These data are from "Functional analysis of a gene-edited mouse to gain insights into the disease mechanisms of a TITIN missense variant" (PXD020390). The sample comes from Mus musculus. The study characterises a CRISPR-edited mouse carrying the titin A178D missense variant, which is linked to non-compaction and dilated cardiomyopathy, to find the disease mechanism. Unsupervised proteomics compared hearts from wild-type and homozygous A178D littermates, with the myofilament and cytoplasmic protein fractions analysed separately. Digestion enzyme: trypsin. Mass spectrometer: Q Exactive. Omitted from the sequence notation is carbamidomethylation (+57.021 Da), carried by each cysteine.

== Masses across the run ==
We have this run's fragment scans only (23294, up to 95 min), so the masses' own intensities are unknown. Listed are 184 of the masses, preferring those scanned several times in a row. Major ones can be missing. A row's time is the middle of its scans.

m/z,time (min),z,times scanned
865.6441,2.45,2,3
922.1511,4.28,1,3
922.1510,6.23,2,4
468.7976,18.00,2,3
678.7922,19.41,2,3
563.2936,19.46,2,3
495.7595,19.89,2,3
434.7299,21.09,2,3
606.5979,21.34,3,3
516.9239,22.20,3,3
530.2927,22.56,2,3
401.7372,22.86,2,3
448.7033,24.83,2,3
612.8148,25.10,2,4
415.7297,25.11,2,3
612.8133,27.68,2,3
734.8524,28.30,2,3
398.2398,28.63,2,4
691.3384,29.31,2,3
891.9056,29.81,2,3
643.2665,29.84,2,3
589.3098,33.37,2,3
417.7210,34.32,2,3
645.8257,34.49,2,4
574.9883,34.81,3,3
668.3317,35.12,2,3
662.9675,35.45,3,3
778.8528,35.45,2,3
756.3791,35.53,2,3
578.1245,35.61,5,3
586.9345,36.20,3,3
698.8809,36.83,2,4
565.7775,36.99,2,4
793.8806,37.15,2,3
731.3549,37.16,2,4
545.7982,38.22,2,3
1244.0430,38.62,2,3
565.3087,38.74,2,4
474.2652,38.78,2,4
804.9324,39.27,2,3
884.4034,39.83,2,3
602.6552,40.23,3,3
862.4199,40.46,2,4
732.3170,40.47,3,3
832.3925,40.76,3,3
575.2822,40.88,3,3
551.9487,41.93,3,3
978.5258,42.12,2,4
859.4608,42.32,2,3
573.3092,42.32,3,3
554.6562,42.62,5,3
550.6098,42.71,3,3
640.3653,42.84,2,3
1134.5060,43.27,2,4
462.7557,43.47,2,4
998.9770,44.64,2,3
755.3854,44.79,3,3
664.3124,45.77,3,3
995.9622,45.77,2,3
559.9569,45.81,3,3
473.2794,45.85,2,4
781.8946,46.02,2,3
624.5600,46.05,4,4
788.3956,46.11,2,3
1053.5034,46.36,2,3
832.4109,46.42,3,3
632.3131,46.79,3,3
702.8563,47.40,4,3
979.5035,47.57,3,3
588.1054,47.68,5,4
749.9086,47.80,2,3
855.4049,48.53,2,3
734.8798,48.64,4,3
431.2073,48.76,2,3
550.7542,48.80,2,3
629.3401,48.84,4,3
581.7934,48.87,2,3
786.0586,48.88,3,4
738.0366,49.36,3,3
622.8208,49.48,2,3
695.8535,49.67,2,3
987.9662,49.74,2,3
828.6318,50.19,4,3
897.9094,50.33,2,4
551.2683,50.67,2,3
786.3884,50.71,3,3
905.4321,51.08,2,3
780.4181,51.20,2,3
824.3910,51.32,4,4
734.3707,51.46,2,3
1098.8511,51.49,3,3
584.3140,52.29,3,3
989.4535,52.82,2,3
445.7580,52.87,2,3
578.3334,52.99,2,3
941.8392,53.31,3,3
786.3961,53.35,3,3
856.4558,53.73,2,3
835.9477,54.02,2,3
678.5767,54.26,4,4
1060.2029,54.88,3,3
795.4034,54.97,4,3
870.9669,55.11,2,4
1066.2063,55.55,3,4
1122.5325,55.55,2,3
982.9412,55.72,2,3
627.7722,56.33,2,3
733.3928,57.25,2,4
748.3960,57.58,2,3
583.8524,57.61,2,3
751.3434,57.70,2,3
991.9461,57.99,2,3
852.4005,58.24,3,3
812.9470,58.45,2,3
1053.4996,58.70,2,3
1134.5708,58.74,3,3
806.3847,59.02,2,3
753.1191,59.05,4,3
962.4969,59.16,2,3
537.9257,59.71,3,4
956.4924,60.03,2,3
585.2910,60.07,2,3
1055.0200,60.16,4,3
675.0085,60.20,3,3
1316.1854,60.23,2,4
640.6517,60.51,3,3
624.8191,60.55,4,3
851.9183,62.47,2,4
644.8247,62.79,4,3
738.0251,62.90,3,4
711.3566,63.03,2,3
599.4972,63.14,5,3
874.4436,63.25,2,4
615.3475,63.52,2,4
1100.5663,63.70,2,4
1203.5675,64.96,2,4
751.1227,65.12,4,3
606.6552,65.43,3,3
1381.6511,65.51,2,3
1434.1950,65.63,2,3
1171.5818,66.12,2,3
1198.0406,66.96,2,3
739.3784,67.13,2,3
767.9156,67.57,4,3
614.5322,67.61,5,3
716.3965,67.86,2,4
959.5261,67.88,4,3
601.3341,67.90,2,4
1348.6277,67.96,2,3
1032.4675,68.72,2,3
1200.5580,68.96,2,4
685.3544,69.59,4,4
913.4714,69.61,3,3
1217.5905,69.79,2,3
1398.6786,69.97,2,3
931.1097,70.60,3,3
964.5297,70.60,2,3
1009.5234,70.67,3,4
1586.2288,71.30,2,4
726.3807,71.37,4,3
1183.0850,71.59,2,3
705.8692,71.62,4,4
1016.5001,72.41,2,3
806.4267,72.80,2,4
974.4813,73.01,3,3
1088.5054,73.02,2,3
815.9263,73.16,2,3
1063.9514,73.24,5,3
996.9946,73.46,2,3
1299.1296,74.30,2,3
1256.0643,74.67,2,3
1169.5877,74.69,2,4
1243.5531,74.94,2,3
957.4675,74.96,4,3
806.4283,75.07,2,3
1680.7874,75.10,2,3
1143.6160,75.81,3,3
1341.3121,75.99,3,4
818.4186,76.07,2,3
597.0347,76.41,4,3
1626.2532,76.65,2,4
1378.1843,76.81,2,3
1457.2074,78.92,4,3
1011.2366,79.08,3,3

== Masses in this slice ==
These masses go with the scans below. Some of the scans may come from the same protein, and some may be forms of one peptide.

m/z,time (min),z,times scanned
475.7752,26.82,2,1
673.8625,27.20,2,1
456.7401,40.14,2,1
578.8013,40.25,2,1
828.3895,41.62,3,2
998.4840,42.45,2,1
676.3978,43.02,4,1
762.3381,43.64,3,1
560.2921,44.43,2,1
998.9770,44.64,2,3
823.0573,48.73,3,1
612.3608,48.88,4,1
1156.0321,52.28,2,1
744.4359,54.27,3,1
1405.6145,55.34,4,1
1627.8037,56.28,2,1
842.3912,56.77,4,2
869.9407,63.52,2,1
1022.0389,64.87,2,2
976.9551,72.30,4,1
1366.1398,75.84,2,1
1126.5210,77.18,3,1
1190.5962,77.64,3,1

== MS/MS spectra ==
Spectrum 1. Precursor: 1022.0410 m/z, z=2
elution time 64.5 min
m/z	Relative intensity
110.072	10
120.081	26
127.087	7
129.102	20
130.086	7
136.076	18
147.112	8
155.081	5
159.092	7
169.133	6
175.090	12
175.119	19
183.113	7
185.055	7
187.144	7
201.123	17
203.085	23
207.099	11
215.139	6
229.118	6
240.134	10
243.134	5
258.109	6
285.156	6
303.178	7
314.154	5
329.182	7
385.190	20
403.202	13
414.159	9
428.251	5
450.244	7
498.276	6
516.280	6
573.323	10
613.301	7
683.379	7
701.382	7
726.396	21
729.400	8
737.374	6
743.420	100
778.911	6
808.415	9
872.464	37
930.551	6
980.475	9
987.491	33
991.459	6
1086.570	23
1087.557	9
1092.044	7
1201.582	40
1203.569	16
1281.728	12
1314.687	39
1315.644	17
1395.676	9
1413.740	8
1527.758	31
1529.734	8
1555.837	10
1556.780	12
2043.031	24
Fragment assignments: y1+ +R (175.119), y2+ +Q (303.178), y3+ +F (450.244), y6+ +PPV (743.420), y7+ +E (872.464), y8+ +D (987.491), y10+ +DV (1201.582), y12+ +VL (1413.740), b2+ +AM (203.085), b4+ +VT (403.202), b7+ +INV (729.400), y6-NH3+ (726.396), b4-H2O+ (385.190), b5-H2O+ (498.276), b6-NH3+ (613.301), a2+ (175.090), int. VT-H2O (183.113), int. TI-CO (187.144), int. VT (201.123), int. TI (215.139), int. LD (229.118), int. TIN (329.182), int. VTIN (428.251), immonium F (120.081)
What it could be: {"AMVTINVLDVDEPPVFQR": 0.90}
Source protein: Cadherin-5 (Cdh5, P55284)

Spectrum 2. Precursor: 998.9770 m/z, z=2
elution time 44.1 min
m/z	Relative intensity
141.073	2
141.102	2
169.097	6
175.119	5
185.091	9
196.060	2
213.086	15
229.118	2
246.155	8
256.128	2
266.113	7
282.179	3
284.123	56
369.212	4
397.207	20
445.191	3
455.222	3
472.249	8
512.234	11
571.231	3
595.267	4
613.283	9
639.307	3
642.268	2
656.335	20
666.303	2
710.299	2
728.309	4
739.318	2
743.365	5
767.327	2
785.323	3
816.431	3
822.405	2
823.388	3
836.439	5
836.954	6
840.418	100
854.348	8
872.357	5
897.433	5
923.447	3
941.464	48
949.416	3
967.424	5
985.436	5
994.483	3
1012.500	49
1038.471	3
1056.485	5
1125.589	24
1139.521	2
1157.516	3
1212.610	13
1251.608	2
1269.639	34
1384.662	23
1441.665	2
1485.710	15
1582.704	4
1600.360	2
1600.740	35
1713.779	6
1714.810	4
Fragment assignments: y1+ +R (175.119), y2+ +A (246.155), y4+ +PE (472.249), y6+ +PS (656.335), y7+ +S (743.365), y8+ +P (840.418), y9+ +T (941.464), y10+ +A (1012.500), y11+ +L (1125.589), y12+ +S (1212.610), y13+ +G (1269.639), y14+ +N(deam) (1384.662), y15+ +T (1485.710), y16+ +D (1600.740), b2+ +DP (213.086), b3+ +A (284.123), b4+ +L (397.207), b5+ +D (512.234), b6+ +T (613.283), b7+ +N(deam) (728.309), b8+ +G (785.323), b9+ +S (872.357), b10+ +L (985.436), b11+ +A (1056.485), b12+ +T (1157.516), y4-NH3+ (455.222), y6-NH3+ (639.307), y8-H2O+ (822.405), y8-NH3+ (823.388), y9-H2O+ (923.447), y10-H2O+ (994.483), b3-H2O+ (266.113), b6-H2O+ (595.267), b7-H2O+ (710.299), b8-H2O+ (767.327), b9-H2O+ (854.348), b10-H2O+ (967.424), b11-H2O+ (1038.471), b12-H2O+ (1139.521), a2+ (185.091), a3+ (256.128), a4+ (369.212), int. PA-CO (141.102), int. PA (169.097), int. LD (229.118), int. PAL (282.179), int. LDTN(deam) (445.191)
What it could be: {"DPALDTN(deam)GSLATPSPSPEAR": 0.99}
Source protein: LIM domain-binding protein 3 (Ldb3, Q9JKS4)

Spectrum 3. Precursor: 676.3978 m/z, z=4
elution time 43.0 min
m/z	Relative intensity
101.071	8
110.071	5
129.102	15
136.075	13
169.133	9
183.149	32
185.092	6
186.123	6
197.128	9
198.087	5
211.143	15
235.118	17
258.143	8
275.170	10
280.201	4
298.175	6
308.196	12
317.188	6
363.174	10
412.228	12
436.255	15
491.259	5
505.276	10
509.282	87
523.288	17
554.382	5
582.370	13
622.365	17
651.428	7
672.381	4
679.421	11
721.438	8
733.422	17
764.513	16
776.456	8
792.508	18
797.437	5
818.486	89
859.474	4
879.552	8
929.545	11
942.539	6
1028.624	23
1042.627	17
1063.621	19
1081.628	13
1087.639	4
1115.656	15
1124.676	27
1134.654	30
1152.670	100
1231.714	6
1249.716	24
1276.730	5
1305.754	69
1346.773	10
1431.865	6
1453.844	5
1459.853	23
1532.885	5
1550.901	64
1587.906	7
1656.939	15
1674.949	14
Fragment assignments: y2+ +QK (275.170), y3+ +H (412.228), y4+ +P (509.282), y5+ +I (622.365), y6+ +V (721.438), y7+ +P (818.486), y9+ +PL (1028.624), y10+ +S (1115.656), y13+ +PIQ (1453.844), y14+ +P (1550.901), b5+ (582.370), b6+ +P (679.421), b7+ +I (792.508), b10+ +STT (1081.628), b11+ +A (1152.670), b12+ +P (1249.716), b13+ +P (1346.773), b14+ +I (1459.853), b15+ +Q (1587.906), b16+ +S (1674.949), y1-H2O+ (129.102), y2-NH3+ (258.143), y14-H2O+ (1532.885), b10-H2O+ (1063.621), b11-H2O+ (1134.654), b12-H2O+ (1231.714), b16-H2O+ (1656.939), a6+ (651.428), a7+ (764.513), a11+ (1124.676), a14+ (1431.865), int. PV-CO (169.133), int. PI-CO (183.149), int. SP (185.092), int. PV (197.128), int. PI (211.143), int. PH (235.118), int. PIS (298.175), int. PIP (308.196), int. PHQ (363.174), int. PPIQ (436.255), int. PPIQS (523.288), int. PVIPHQ (672.381), immonium Q (101.071), immonium H (110.071)
What it could be: {"SKRPIPISTTAPPIQSPLPVIPHQK": 0.99}
Source protein: LIM domain-binding protein 3 (Ldb3, Q9JKS4)

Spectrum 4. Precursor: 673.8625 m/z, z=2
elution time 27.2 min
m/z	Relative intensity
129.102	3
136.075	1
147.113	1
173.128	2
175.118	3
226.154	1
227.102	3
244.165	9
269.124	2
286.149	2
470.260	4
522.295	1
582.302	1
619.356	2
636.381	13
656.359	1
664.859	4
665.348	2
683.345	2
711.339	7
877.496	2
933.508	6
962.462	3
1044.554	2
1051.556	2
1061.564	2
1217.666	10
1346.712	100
Fragment assignments: y1+ +R (175.118), y6+ (636.381), y9+ +PAE (933.508), y10+ +Q (1061.564), y11+ +R (1217.666), b2+ +ER (286.149), b5+ +QPA (582.302), b6+ +E (711.339), b9+ +PPG (962.462), y5-NH3+ (522.295), y6-NH3+ (619.356), y10-NH3+ (1044.554), b2-NH3+ (269.124), a6+ (683.345), precursor-H2O++ (664.859), precursor-NH3++ (665.348), precursor+ (1346.712)
What it could be: {"ERQPAEPPGPLR": 0.99}
Source protein: Tensin-1 (Tns1, E9Q0S6)

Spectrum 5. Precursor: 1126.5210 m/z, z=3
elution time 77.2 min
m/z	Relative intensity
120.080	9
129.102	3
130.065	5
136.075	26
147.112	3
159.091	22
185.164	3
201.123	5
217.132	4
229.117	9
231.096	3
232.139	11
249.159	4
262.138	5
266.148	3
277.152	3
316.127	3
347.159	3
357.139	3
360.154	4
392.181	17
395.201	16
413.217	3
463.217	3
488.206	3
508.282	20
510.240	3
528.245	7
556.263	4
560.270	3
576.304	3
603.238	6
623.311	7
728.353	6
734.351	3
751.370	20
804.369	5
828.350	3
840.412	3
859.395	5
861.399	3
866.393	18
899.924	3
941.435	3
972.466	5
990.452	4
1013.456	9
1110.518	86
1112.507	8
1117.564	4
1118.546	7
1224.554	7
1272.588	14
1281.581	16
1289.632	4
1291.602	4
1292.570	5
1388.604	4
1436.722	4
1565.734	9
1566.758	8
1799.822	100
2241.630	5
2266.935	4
Fragment assignments: y2+ +GR (232.139), y3+ +Y (395.201), y4+ +I (508.282), y5+ +D (623.311), y6+ +Q (751.370), y7+ +D (866.393), y8+ +F (1013.456), y9+ +P (1110.518), y10+ +N (1224.554), y11+ +G (1281.581), b2+ +DL (229.117), b3+ +Y (392.181), b5+ +LA (576.304), b10+ (1117.564), b12+ +TA (1289.632), b13+ +F (1436.722), b14+ +E (1565.734), y6-NH3+ (734.351), a2+ (201.123), int. TE (231.096), int. LY-CO (249.159), int. LY (277.152), int. EW (316.127), int. PFD (360.154), int. PFDQD (603.238), immonium F (120.080), immonium Y (136.075), immonium W (159.091)
What it could be: {"DLYLASVFHATAFEWDTEGNPFDQDIYGR": 0.99}
Source protein: Serpin H1 (Serpinh1, P19324)

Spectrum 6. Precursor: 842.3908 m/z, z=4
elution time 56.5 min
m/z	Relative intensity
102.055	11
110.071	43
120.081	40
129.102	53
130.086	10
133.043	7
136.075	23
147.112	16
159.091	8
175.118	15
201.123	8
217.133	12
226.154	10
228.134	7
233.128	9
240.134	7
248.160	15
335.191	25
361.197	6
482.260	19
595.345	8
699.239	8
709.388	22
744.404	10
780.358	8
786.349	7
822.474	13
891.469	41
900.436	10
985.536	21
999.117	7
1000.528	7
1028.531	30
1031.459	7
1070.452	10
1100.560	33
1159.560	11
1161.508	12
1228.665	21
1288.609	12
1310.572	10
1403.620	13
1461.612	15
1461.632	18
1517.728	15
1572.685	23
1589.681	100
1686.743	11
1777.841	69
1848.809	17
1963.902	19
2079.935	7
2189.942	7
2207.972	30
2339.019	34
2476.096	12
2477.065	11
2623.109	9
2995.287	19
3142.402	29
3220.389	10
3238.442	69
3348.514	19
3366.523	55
Fragment assignments: y1+ +K (147.112), y2+ +T (248.160), y3+ +S (335.191), y4+ +F (482.260), y5+ +L (595.345), y6+ +N (709.388), y7+ +I (822.474), y8+ +Y (985.536), y9+ +D (1100.560), y10+ +K (1228.665), y12+ +CE (1517.728), y14+ +PY (1777.841), y16+ +GE (1963.902), y18+ +ED (2207.972), y19+ +M (2339.019), y20+ +H (2476.096), y27+ (3238.442), b2+ +KP (226.154), b7+ (744.404), b8+ +F (891.469), b9+ +H (1028.531), b10+ +M (1159.560), b11+ +E (1288.609), b15+ (1686.743), y1-H2O+ (129.102), y1-NH3+ (130.086), y17-NH3++ (1031.459), y18-H2O+ (2189.942), y19-NH3++ (1161.508), b14-NH3+ (1572.685), b14-H2O++ (786.349), a9+ (1000.528), precursor+ (3366.523), int. SL (201.123), int. IN (228.134), immonium E (102.055), immonium H (110.071), immonium F (120.081), immonium C(cam) (133.043), immonium Y (136.075)
What it could be: {"KPFGNSLFHMEDGEPYCEKDYINLFSTK": 0.99}
Source protein: LIM domain-binding protein 3 (Ldb3, Q9JKS4)

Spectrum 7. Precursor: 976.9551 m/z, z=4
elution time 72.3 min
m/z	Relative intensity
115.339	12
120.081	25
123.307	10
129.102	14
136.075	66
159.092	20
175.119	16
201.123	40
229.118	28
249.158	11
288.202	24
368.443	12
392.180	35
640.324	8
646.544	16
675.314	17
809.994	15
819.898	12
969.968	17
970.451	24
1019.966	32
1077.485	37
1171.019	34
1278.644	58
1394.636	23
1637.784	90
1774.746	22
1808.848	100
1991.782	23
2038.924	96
Relative to scan 5, the neutral mass is about 527.25 Da heavier. Recurring here: scan 5's b2+ and b3+. Moved by the same mass: that scan's y6+ to 1278.644 (y10+ here), y9+ to 1637.784 (y13+ here), y11+ to 1808.848 (y15+ here).
Fragment assignments: y1+ +R (175.119), y2+ +L (288.202), y10+ (1278.644), y13+ +PFD (1637.784), y15+ +GN (1808.848), y17+ +TE (2038.924), y17++ (1019.966), y23++ (1394.636), b2+ +DL (229.118), b3+ +Y (392.180), b19++ (1077.485), a2+ (201.123), immonium F (120.081), immonium Y (136.075), immonium W (159.092)
What it could be: {"DLYLASVFHATAFEWDTEGNPFDQDIYGREELR": 0.90}
Source protein: Serpin H1 (Serpinh1, P19324)

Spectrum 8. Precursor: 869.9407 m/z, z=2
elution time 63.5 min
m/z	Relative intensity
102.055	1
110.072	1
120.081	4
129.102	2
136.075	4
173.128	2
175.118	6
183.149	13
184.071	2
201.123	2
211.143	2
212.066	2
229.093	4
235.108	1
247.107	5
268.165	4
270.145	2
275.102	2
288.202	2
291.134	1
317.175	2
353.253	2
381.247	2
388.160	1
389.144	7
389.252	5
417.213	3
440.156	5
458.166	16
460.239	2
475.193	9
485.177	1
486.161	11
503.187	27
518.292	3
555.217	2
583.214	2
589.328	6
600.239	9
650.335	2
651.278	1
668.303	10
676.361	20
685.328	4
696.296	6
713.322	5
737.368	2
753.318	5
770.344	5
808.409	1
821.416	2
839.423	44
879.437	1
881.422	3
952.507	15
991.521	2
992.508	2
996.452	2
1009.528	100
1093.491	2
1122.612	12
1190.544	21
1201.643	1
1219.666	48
Fragment assignments: y1+ +R (175.118), y2+ +L (288.202), y3+ +T (389.252), y4+ +E (518.292), y5+ +A (589.328), y6+ +S (676.361), y7+ +Y (839.423), y8+ +L (952.507), y9+ +G (1009.528), y10+ +I (1122.612), y11+ +P (1219.666), y7-H2O+ (821.416), y9-H2O+ (991.521), y9-NH3+ (992.508), b2-NH3+ (275.102), b3-H2O+ (388.160), b3-NH3+ (389.144), b4-NH3+ (503.187), b5-NH3+ (600.239), b6-NH3+ (713.322), b7-NH3+ (770.344), int. PI-CO (183.149), int. PI (211.143), int. NN (229.093), int. PIG (268.165), int. PIGL (381.247), immonium E (102.055), immonium Y (136.075)
What it could be: {"QYNNPIGLYSAETLR": 0.99}
Source protein: LIM domain-binding protein 3 (Ldb3, Q9JKS4)

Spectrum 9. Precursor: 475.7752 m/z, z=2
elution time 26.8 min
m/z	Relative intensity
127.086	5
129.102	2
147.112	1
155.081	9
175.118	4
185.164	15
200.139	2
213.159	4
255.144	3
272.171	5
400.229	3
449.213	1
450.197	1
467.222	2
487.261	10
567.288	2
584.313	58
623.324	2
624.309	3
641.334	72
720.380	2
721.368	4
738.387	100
Fragment assignments: y1+ +R (175.118), y2+ +P (272.171), y3+ +Q (400.229), y4+ +S (487.261), y5+ +P (584.313), y6+ +G (641.334), y7+ +P (738.387), b2+ +VL (213.159), y2-NH3+ (255.144), y5-NH3+ (567.288), y6-H2O+ (623.324), y6-NH3+ (624.309), y7-H2O+ (720.380), a2+ (185.164), int. PG-CO (127.086), int. PG (155.081), int. PGPSQ (467.222)
What it could be: {"VLPGPSQPR": 0.99}
Source protein: LIM domain-binding protein 3 (Ldb3, Q9JKS4)

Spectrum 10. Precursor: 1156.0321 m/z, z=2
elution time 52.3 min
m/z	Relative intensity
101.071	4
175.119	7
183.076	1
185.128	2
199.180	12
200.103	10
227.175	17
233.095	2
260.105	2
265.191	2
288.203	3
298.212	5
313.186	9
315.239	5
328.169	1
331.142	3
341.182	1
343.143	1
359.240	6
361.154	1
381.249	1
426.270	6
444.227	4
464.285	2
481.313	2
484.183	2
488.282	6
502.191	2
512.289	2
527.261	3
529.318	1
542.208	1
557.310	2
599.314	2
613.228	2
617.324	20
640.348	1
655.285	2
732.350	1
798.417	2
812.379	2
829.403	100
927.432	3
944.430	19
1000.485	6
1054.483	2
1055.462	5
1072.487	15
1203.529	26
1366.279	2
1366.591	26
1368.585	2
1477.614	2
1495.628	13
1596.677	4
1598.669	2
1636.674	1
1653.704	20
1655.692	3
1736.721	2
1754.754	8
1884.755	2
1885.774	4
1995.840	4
Fragment assignments: y1+ +R (175.119), y2+ +L (288.203), y3+ +A (359.240), y4+ +E (488.282), y5+ +E (617.324), y6+ +D (732.350), y7+ +P (829.403), y8+ +D (944.430), y9+ +Q (1072.487), y10+ +M (1203.529), y11+ +Y (1366.591), y12+ +E (1495.628), y13+ +T (1596.677), y14+ +G (1653.704), y15+ +T (1754.754), y16+ +M (1885.774), b2+ +IL (227.175), b3+ +A (298.212), b4+ +Q (426.270), b5+ +M (557.310), y5-H2O+ (599.314), y7-NH3+ (812.379), y9-H2O+ (1054.483), y9-NH3+ (1055.462), y12-H2O+ (1477.614), y14-NH3+ (1636.674), y17-H2O+ (1995.840), b6-H2O+ (640.348), b8-H2O+ (798.417), a2+ (199.180), a5+ (529.318), int. LA (185.128), int. AQ (200.103), int. MT (233.095), int. QM (260.105), int. LAQ (313.186), int. AQM (331.142), int. QMT-H2O (343.143), int. QMT (361.154), int. LAQM (444.227), int. PDEEA (542.208), immonium Q (101.071)
What it could be: {"ILAQMTGTEYMQDPDEEALR": 0.99}
Source protein: LIM domain-binding protein 3 (Ldb3, Q9JKS4)

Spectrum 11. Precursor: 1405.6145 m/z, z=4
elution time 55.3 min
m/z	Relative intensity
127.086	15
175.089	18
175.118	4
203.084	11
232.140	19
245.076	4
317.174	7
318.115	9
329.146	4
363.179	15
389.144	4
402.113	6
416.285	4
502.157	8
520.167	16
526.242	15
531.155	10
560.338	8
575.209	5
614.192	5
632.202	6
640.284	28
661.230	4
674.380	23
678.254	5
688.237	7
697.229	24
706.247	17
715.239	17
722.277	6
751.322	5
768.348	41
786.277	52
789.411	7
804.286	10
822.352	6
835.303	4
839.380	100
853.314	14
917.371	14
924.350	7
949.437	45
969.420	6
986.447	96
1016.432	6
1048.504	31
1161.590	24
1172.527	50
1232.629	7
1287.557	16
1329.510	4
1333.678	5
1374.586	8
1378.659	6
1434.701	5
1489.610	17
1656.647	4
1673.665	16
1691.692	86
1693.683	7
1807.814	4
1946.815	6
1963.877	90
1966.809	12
Fragment assignments: no ion series assigned
What it could be: no peptide assigned

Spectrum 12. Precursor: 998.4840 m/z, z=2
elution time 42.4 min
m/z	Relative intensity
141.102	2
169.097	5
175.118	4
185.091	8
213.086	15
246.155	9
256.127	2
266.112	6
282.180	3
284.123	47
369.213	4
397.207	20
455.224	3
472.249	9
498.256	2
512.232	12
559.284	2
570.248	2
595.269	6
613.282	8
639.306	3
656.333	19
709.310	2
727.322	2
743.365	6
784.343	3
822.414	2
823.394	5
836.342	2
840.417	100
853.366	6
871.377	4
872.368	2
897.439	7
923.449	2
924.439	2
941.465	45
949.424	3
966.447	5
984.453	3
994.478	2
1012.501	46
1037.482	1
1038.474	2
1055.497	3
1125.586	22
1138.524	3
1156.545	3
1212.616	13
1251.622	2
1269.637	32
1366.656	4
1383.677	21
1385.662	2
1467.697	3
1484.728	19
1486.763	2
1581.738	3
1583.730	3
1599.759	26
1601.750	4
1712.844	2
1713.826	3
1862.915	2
Compared with scan 2, the neutral mass is about 0.99 Da lighter. Shared peaks include that scan's y6+, y7+, y8+, y9+, y10+, y11+, y12+ and y13+. Moved by the same mass: that scan's b7+ to 727.322, b8+ to 784.343, b9+ to 871.377, b10+ to 984.453, b11+ to 1055.497.
Fragment assignments: y1+ +R (175.118), y2+ +A (246.155), y4+ +PE (472.249), y5+ +S (559.284), y6+ +P (656.333), y7+ +S (743.365), y8+ +P (840.417), y9+ +T (941.465), y10+ +A (1012.501), y11+ +L (1125.586), y12+ +S (1212.616), y13+ +G (1269.637), y14+ +N (1383.677), y15+ +T (1484.728), y16+ +D (1599.759), y17+ +L (1712.844), b2+ +DP (213.086), b3+ +A (284.123), b4+ +L (397.207), b5+ +D (512.232), b6+ +T (613.282), b7+ +N (727.322), b8+ +G (784.343), b9+ +S (871.377), b10+ +L (984.453), b11+ +A (1055.497), b12+ +T (1156.545), y4-NH3+ (455.224), y6-NH3+ (639.306), y8-H2O+ (822.414), y8-NH3+ (823.394), y9-H2O+ (923.449), y9-NH3+ (924.439), y13-H2O+ (1251.622), y14-NH3+ (1366.656), y15-NH3+ (1467.697), y16-H2O+ (1581.738), y19-H2O+ (1862.915), b3-H2O+ (266.112), b6-H2O+ (595.269), b7-H2O+ (709.310), b9-H2O+ (853.366), b10-H2O+ (966.447), b11-H2O+ (1037.482), b11-NH3+ (1038.474), b12-H2O+ (1138.524), a2+ (185.091), a3+ (256.127), a4+ (369.213), int. PA-CO (141.102), int. PA (169.097), int. PAL (282.180), int. PALDT (498.256)
What it could be: {"DPALDTNGSLATPSPSPEAR": 0.99}
Source protein: LIM domain-binding protein 3 (Ldb3, Q9JKS4)

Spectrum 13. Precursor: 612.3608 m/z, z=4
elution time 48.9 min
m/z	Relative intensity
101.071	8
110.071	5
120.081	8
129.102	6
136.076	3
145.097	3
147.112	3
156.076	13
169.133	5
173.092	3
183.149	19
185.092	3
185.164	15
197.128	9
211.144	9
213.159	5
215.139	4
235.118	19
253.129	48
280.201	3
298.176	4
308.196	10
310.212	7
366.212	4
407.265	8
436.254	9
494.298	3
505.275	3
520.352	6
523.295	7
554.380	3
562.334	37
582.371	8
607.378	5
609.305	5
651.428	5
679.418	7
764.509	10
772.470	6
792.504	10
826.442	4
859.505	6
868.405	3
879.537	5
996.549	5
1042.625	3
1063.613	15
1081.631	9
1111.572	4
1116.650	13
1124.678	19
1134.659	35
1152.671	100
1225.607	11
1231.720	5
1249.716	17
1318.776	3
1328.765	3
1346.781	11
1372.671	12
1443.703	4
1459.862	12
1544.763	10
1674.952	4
Compared with scan 3, the neutral mass is about 256.15 Da lighter. The peaks in common include scan 3's b6+, b7+, b10+, b11+, b12+, b13+, b14+ and b16+. Moved by the same mass: that scan's y3+ to 156.076 (y1+ here), y4+ to 253.129 (y2+ here), y5+ to 366.212 (y3+ here), y7+ to 562.334 (y5+ here), y9+ to 772.470 (y7+ here).
Fragment assignments: y1+ +H (156.076), y2+ +P (253.129), y3+ +I (366.212), y5+ +PV (562.334), y7+ +PL (772.470), y8+ +S (859.505), b5+ (582.371), b6+ +P (679.418), b7+ +I (792.504), b8+ +S (879.537), b10+ +TT (1081.631), b11+ +A (1152.671), b12+ +P (1249.716), b13+ +P (1346.781), b14+ +I (1459.862), b16+ +QS (1674.952), y2-H2O+ (235.118), b10-H2O+ (1063.613), b11-H2O+ (1134.659), b12-H2O+ (1231.720), b13-H2O+ (1328.765), a5+ (554.380), a6+ (651.428), a7+ (764.509), a11+ (1124.678), a13+ (1318.776), int. TA-CO (145.097), int. PV-CO (169.133), int. TA (173.092), int. PI-CO (183.149), int. SP (185.092), int. VI-CO (185.164), int. PV (197.128), int. PI (211.144), int. VI (213.159), int. PIS (298.176), int. PIP (308.196), int. LPV (310.212), int. PLPV (407.265), int. PPIQ (436.254), int. PLPVI (520.352), immonium Q (101.071), immonium H (110.071)
What it could be: {"SKRPIPISTTAPPIQSPLPVIPH": 0.99}
Source protein: LIM domain-binding protein 3 (Ldb3, Q9JKS4)

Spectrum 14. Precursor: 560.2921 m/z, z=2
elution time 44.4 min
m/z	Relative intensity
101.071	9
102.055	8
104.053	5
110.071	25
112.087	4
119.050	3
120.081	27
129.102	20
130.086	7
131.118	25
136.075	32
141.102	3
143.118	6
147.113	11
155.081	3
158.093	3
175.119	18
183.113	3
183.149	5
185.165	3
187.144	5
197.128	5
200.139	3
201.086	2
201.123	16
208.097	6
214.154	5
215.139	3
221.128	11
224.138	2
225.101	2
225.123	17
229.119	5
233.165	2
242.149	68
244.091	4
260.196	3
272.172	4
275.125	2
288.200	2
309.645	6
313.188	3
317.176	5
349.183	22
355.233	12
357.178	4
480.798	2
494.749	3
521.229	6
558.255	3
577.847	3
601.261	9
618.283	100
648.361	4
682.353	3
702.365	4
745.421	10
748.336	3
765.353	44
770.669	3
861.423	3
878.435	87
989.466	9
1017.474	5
Fragment assignments: y1+ +R (175.119), y3+ +SS (349.183), y5+ +GD (521.229), y6+ +P (618.283), y6++ (309.645), y7+ +F (765.353), y8+ +L (878.435), b2+ +LQ (242.149), b3+ +L (355.233), y1-NH3+ (158.093), y6-NH3+ (601.261), y9-NH3+ (989.466), y9-H2O++ (494.749), b2-H2O+ (224.138), b2-NH3+ (225.123), a2+ (214.154), int. PG (155.081), immonium Q (101.071), immonium R-NH3 (112.087), immonium F (120.081)
What it could be: {"LQLFPGDSSR": 0.99}
Source protein: Fibronectin type III and SPRY domain-containing protein 2 (Fsd2, Q8BZ52)

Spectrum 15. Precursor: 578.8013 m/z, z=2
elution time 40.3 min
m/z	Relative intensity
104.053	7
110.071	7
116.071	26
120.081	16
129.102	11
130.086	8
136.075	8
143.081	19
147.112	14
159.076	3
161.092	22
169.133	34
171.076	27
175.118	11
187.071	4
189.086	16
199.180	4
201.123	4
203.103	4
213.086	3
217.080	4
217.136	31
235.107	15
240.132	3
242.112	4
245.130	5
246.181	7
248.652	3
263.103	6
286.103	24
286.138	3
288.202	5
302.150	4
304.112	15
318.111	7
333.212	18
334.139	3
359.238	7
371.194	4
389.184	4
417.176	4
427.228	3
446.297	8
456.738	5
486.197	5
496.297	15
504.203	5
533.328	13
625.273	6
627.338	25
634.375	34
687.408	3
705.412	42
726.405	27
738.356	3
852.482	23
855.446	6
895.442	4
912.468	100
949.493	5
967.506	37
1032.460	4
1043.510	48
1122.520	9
Fragment assignments: y1+ +R (175.118), y2+ +L (288.202), y3+ +A (359.238), y4+ +H (496.297), y5+ +M (627.338), y6+ +V (726.405), y7+ +E (855.446), y8+ +G (912.468), y8++ (456.738), y9+ +M (1043.510), b2+ +IM (245.130), b3+ +G (302.150), y8-NH3+ (895.442), a2+ (217.136), int. GEV (286.138), int. MGE (318.111), int. MGEV (417.176), immonium M (104.053), immonium H (110.071)
What it could be: {"IMGEVMHALR": 0.99}
Source protein: LIM domain-binding protein 3 (Ldb3, Q9JKS4)
Further peaks fit a co-eluting peptide: STDFATSLSVK (2+), giving y1+ (147.112), b2+ (189.086), y2+ (246.181), b3+ (304.112), y3+ (333.212), y4+ (446.297), y5+ (533.328), y6+ (634.375), y7+ (705.412), y8+ (852.482), y9+ (967.506)

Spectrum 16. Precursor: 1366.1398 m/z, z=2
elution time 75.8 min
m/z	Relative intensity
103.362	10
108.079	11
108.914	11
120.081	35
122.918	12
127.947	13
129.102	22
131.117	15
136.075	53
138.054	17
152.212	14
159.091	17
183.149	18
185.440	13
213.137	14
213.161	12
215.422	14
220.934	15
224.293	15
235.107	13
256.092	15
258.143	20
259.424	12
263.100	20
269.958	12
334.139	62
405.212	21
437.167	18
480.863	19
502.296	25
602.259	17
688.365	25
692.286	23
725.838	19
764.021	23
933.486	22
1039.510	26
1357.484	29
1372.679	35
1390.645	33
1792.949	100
Fragment assignments: y4+ (502.296), y5+ +W (688.365), y10+ (1390.645), b2+ +FD (263.100), b3+ +A (334.139), b7+ (692.286), y1-H2O+ (129.102), y2-NH3+ (258.143), a2+ (235.107), immonium F (120.081), immonium Y (136.075), immonium W (159.091)
What it could be: {"FDAVSGDYYPIIYFNDYWNLQK": 0.90}
Source protein: Putative lipid scramblase CLPTM1 (Clptm1, Q8VBZ3)

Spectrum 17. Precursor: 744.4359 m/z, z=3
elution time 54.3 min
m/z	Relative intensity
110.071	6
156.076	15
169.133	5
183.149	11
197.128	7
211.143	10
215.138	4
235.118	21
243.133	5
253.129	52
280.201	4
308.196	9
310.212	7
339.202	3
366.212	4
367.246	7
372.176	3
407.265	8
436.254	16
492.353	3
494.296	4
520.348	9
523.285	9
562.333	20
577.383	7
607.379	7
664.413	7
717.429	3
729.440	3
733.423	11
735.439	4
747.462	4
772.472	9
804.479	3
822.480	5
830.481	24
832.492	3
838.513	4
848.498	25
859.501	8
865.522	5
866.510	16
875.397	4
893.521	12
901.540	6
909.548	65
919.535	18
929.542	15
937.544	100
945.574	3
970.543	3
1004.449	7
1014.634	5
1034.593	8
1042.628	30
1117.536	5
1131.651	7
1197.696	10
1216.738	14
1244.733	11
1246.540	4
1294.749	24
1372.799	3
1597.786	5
Against scan 13, the neutral mass is about 215.13 Da lighter. Shared peaks include that scan's y1+, y2+, y3+, y5+, y7+ and y8+. Shifted by that mass: scan 13's b5+ to 367.246 (b3+ here), b7+ to 577.383 (b5+ here), b8+ to 664.413 (b6+ here), b10+ to 866.510 (b8+ here), b11+ to 937.544 (b9+ here).
Fragment assignments: y1+ +H (156.076), y2+ +P (253.129), y3+ +I (366.212), y5+ +PV (562.333), y7+ +PL (772.472), y8+ +S (859.501), y11+ +PIQ (1197.696), y12+ +P (1294.749), b3+ +RPI (367.246), b5+ +PI (577.383), b6+ +S (664.413), b8+ +TT (866.510), b9+ +A (937.544), b10+ +P (1034.593), b11+ +P (1131.651), b12+ +I (1244.733), b13+ +Q (1372.799), y2-H2O+ (235.118), y9-NH3+ (970.543), b8-H2O+ (848.498), b9-H2O+ (919.535), a8+ (838.513), a9+ (909.548), a12+ (1216.738), int. PV-CO (169.133), int. PI-CO (183.149), int. PV (197.128), int. PI (211.143), int. PIP (308.196), int. LPV (310.212), int. PIQ (339.202), int. PLPV (407.265), int. PPIQ (436.254), int. PLPVI (520.348), int. PPIQS (523.285), immonium H (110.071)
What it could be: {"RPIPISTTAPPIQSPLPVIPH": 0.99}
Source protein: LIM domain-binding protein 3 (Ldb3, Q9JKS4)

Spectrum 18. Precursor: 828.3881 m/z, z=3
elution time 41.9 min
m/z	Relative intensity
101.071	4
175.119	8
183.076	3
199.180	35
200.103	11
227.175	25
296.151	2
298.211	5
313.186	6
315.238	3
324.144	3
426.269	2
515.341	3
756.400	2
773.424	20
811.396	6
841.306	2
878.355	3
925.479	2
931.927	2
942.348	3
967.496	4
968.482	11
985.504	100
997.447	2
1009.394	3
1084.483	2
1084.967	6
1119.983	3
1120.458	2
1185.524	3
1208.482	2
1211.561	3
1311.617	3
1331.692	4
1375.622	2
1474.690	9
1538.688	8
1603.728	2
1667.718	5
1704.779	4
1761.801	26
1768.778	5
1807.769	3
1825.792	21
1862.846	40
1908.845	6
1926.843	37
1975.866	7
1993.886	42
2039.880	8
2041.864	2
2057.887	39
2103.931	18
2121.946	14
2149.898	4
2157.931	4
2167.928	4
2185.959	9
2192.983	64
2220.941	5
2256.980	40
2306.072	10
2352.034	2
Compared with scan 10, this peptide measures about 172.09 Da heavier. The peaks in common include that scan's b2+, b3+, b4+ and y1+. Moved by the same mass: that scan's y10+ to 1375.622 (y11+ here), y11+ to 1538.688 (y12+ here), y12+ to 1667.718 (y13+ here), y13+ to 1768.778 (y14+ here), y14+ to 1825.792 (y15+ here).
Fragment assignments: y1+ +R (175.119), y4+ +ALR (515.341), y6+ +EE (773.424), y8+ +PD (985.504), y11+ +M(ox)QD (1375.622), y12+ +Y (1538.688), y13+ +E (1667.718), y14+ +T (1768.778), y15+ +G (1825.792), y16+ +T (1926.843), y17+ +M (2057.887), y18+ +Q (2185.959), y19+ +A (2256.980), b2+ +IL (227.175), b3+ +A (298.211), b4+ +Q (426.269), y6-NH3+ (756.400), y8-H2O+ (967.496), y8-NH3+ (968.482), y10-NH3+ (1211.561), y11-CH4SO+ (1311.617), y12-CH4SO+ (1474.690), y13-CH4SO+ (1603.728), y14-CH4SO+ (1704.779), y15-CH4SO+ (1761.801), y16-CH4SO+ (1862.846), y16-H2O+ (1908.845), y17-CH4SO+ (1993.886), y18-CH4SO+ (2121.946), y18-H2O+ (2167.928), y18-NH3++ (1084.967), y19-CH4SO+ (2192.983), y19-H2O++ (1119.983), y20-CH4SO+ (2306.072), y20-H2O+ (2352.034), b18-CH4SO+ (1975.866), a2+ (199.180), int. AQ (200.103), int. LAQ (313.186), immonium Q (101.071)
What it could be: {"ILAQMTGTEYM(ox)QDPDEEALRR": 0.99}
Source protein: LIM domain-binding protein 3 (Ldb3, Q9JKS4)

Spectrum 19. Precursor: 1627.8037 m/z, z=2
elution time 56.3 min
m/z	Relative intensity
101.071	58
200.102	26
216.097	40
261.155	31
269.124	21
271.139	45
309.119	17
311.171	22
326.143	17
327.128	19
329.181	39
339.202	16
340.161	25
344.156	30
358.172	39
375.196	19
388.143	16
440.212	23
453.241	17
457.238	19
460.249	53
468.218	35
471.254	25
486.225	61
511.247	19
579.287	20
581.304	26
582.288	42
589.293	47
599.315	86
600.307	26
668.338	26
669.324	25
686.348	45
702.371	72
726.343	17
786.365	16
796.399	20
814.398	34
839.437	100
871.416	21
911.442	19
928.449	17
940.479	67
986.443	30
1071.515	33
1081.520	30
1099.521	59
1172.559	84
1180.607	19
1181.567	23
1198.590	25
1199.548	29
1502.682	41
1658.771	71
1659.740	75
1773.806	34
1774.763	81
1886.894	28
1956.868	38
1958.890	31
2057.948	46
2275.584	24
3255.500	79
Fragment assignments: y2+ +NK (261.155), y4+ +AQ (460.249), y5+ +E (589.293), y6+ +L (702.371), y7+ +H (839.437), y8+ +T (940.479), y9+ +M (1071.515), y10+ +T (1172.559), y13+ +NTD (1502.682), y15+ +GV (1658.771), y16+ +D (1773.806), y17+ +I (1886.894), b3+ +AAQ (271.139), b4+ +S (358.172), b5+ +Q (486.225), b6+ +L (599.315), b7+ +S (686.348), b8+ +Q (814.398), b9+ +G (871.416), b10+ +D (986.443), b11+ +L (1099.521), b12+ +V (1198.590), b4-H2O+ (340.161), b5-H2O+ (468.218), b6-H2O+ (581.304), b6-NH3+ (582.288), b7-H2O+ (668.338), b7-NH3+ (669.324), b8-H2O+ (796.399), b11-H2O+ (1081.520), b12-H2O+ (1180.607), b12-NH3+ (1181.567), int. AQ (200.102), int. QS (216.097), int. SQL-H2O (311.171), int. QSQ-H2O (326.143), int. SQL (329.181), int. QSQ (344.156), int. SQGD (388.143), int. QSQL (457.238), immonium Q (101.071)
What it could be: {"AAQSQLSQGDLVVAIDGVNTDTMTHLEAQNK": 0.99}
Source protein: LIM domain-binding protein 3 (Ldb3, Q9JKS4)

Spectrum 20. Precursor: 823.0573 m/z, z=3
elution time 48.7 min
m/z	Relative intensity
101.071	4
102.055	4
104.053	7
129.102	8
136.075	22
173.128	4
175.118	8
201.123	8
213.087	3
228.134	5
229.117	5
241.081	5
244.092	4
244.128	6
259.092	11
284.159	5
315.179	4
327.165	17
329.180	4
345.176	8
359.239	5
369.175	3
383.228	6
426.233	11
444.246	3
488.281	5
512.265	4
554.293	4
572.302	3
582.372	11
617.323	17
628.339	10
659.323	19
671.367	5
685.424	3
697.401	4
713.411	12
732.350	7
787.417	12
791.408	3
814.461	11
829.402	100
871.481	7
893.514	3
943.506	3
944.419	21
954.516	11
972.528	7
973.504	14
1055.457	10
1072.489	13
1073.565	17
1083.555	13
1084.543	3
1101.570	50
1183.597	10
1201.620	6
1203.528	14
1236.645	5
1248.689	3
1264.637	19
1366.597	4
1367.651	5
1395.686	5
Against scan 10, this peptide measures about 156.10 Da heavier. The peaks in common include that scan's y3+, y4+, y5+, y6+, y7+, y9+, y10+ and y11+. Shifted by that mass: that scan's b4+ to 582.372 (b5+ here), b5+ to 713.411 (b6+ here).
Fragment assignments: y1+ +R (175.118), y3+ +AL (359.239), y4+ +E (488.281), y5+ +E (617.323), y6+ +D (732.350), y7+ +P (829.402), y9+ +QD (1072.489), y10+ +M (1203.528), y11+ +Y (1366.597), b5+ (582.372), b6+ +M (713.411), b7+ +T (814.461), b8+ +G (871.481), b9+ +T (972.528), b10+ +E (1101.570), b11+ +Y (1264.637), y9-NH3+ (1055.457), b9-H2O+ (954.516), b10-H2O+ (1083.555), b10-NH3+ (1084.543), a11+ (1236.645), int. DP (213.087), int. EE-H2O (241.081), int. QD (244.092), int. EE (259.092), immonium Q (101.071), immonium E (102.055), immonium M (104.053), immonium Y (136.075)
What it could be: {"RILAQMTGTEYMQDPDEEALR": 0.99}
Source protein: LIM domain-binding protein 3 (Ldb3, Q9JKS4)

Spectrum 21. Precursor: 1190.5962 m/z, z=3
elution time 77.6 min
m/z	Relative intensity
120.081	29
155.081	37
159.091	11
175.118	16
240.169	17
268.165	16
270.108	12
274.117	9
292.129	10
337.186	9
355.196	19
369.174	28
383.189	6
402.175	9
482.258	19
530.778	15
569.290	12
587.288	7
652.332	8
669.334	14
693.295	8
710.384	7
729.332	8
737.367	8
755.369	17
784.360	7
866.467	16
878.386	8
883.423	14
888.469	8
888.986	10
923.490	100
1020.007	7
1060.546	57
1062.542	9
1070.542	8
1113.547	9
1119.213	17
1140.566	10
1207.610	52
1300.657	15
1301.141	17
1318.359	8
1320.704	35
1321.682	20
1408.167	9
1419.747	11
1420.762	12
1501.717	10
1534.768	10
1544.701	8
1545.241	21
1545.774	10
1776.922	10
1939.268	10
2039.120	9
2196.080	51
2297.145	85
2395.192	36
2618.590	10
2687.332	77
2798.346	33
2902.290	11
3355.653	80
Fragment assignments: y1+ +R (175.118), y8+ (866.467), y9+ +G (923.490), y10+ +H (1060.546), y10++ (530.778), y11+ +F (1207.610), y12+ +L (1320.704), y13++ +V (710.384), y16++ +LQD (888.469), y20+ (2196.080), y21+ +T (2297.145), y24++ +GFV (1300.657), y25+ +S (2687.332), y31+ (3355.653), b4+ (369.174), b5+ +I (482.258), b6+ +S (569.290), b7+ +W (755.369), b8+ +Q (883.423), y12-NH3++ (652.332), y21-NH3++ (1140.566), y26-NH3+ (2798.346), int. PG (155.081), int. PGI (268.165), int. DPG (270.108), int. SW (274.117), int. SGF (292.129), int. PGIS (355.196), int. DPGI (383.189), int. SWQ (402.175), int. PGISWQ (669.334), immonium F (120.081), immonium W (159.091)
What it could be: {"VDPGISWQSGFVTGTFDLQDVLFHGGSSFTVLR": 0.99}
Source protein: Protein-cysteine N-palmitoyltransferase HHAT-like protein (Hhatl, Q9D1G3)

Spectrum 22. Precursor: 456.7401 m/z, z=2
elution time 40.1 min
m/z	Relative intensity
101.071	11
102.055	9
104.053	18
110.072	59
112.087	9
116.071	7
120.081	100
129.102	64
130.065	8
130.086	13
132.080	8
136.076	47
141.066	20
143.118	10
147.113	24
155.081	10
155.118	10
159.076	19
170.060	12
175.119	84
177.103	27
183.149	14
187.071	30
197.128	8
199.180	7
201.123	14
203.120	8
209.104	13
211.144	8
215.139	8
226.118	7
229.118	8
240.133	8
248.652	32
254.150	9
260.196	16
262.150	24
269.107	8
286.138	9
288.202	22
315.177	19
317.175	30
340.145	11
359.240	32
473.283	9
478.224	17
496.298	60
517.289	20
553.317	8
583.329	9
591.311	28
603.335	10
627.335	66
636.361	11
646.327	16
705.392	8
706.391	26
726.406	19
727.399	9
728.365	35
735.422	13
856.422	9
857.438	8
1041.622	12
Compared with scan 15, the neutral mass is about 244.12 Da lighter. The peaks in common include that scan's y1+, y2+, y3+, y4+, y5+ and y6+.
Fragment assignments: y1+ +R (175.119), y2+ +L (288.202), y3+ +A (359.240), y4+ +H (496.298), y4++ (248.652), y5+ +M (627.335), y6+ +V (726.406), b2+ +GE (187.071), b3+ +V (286.138), a2+ (159.076), int. MHA (340.145), immonium E (102.055), immonium M (104.053), immonium H (110.072), immonium R-NH3 (112.087)
What it could be: {"GEVMHALR": 0.99}
Source protein: LIM domain-binding protein 3 (Ldb3, Q9JKS4)

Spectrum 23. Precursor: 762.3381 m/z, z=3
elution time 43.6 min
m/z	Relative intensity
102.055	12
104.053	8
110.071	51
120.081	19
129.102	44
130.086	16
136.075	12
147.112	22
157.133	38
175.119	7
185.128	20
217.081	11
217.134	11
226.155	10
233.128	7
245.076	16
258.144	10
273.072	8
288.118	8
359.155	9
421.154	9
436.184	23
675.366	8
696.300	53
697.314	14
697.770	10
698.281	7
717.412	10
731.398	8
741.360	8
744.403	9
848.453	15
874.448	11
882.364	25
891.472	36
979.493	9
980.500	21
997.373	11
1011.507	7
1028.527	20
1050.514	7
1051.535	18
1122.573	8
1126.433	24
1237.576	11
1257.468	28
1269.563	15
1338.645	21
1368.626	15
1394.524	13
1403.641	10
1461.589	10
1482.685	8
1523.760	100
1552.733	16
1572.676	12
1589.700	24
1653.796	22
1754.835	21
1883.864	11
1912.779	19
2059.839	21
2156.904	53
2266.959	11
Against scan 6, the neutral mass is about 1081.54 Da lighter. The peaks in common include that scan's b2+, b7+, b8+, b9+ and y1+. Moved by the same mass: scan 6's y12+ to 436.184 (y3+ here), y14+ to 696.300 (y5+ here), y16+ to 882.364 (y7+ here), y18+ to 1126.433 (y9+ here), y19+ to 1257.468 (y10+ here).
Fragment assignments: y1+ +K (147.112), y3+ +CE (436.184), y5+ +PY (696.300), y7+ +GE (882.364), y9+ +ED (1126.433), y10+ +M (1257.468), y11+ +H (1394.524), y11++ (697.770), y16+ (1912.779), y17+ +F (2059.839), y18+ +P (2156.904), b2+ +KP (226.155), b7+ (744.403), b8+ +F (891.472), b9+ +H (1028.527), b12+ +MED (1403.641), b14+ +GE (1589.700), y1-H2O+ (129.102), y1-NH3+ (130.086), y2-H2O+ (258.144), b8-NH3+ (874.448), b9-NH3+ (1011.507), b14-NH3+ (1572.676), int. ED-CO (217.081), int. ED (245.076), int. PYC (421.154), immonium E (102.055), immonium M (104.053), immonium H (110.071), immonium F (120.081), immonium Y (136.075)
What it could be: {"KPFGNSLFHMEDGEPYCEK": 0.99}
Source protein: LIM domain-binding protein 3 (Ldb3, Q9JKS4)

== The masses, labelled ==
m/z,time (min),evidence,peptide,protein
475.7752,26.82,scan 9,VLPGPSQPR,Ldb3
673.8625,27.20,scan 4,ERQPAEPPGPLR,Tns1
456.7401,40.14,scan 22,GEVMHALR,Ldb3
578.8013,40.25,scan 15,IMGEVMHALR,Ldb3
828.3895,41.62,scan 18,ILAQMTGTEYM(ox)QDPDEEALRR,Ldb3
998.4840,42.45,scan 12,DPALDTNGSLATPSPSPEAR,Ldb3
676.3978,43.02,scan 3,SKRPIPISTTAPPIQSPLPVIPHQK,Ldb3
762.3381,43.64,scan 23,KPFGNSLFHMEDGEPYCEK,Ldb3
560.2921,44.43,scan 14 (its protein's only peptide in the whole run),LQLFPGDSSR,Fsd2 (rests on one peptide)
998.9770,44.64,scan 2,DPALDTN(deam)GSLATPSPSPEAR,Ldb3
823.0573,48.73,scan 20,RILAQMTGTEYMQDPDEEALR,Ldb3
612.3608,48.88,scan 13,SKRPIPISTTAPPIQSPLPVIPH,Ldb3
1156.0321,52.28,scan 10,ILAQMTGTEYMQDPDEEALR,Ldb3
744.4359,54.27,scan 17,RPIPISTTAPPIQSPLPVIPH,Ldb3
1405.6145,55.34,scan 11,unassigned,-
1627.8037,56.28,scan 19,AAQSQLSQGDLVVAIDGVNTDTMTHLEAQNK,Ldb3
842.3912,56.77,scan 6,KPFGNSLFHMEDGEPYCEKDYINLFSTK,Ldb3
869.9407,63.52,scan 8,QYNNPIGLYSAETLR,Ldb3
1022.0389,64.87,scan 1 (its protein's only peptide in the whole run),AMVTINVLDVDEPPVFQR,Cdh5 (rests on one peptide)
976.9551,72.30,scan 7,DLYLASVFHATAFEWDTEGNPFDQDIYGREELR,Serpinh1
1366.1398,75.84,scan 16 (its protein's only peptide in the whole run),FDAVSGDYYPIIYFNDYWNLQK,Clptm1 (rests on one peptide)
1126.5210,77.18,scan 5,DLYLASVFHATAFEWDTEGNPFDQDIYGR,Serpinh1
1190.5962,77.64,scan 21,VDPGISWQSGFVTGTFDLQDVLFHGGSSFTVLR,Hhatl

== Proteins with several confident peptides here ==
- Scans 2, 3, 6, 8, 9, 10, 12, 13, 15, 17, 18, 19, 20, 22 and 23: 14 peptides of LIM domain-binding protein 3 (Ldb3, Q9JKS4). These scans cover residues 38-68, 83-127, 182-205, 273-294, 613-622 and 637-664 of its 723 residues.
- Scans 5 and 7: 2 peptides of Serpin H1 (Serpinh1, P19324). These scans cover residues 344-376 of its 417 residues.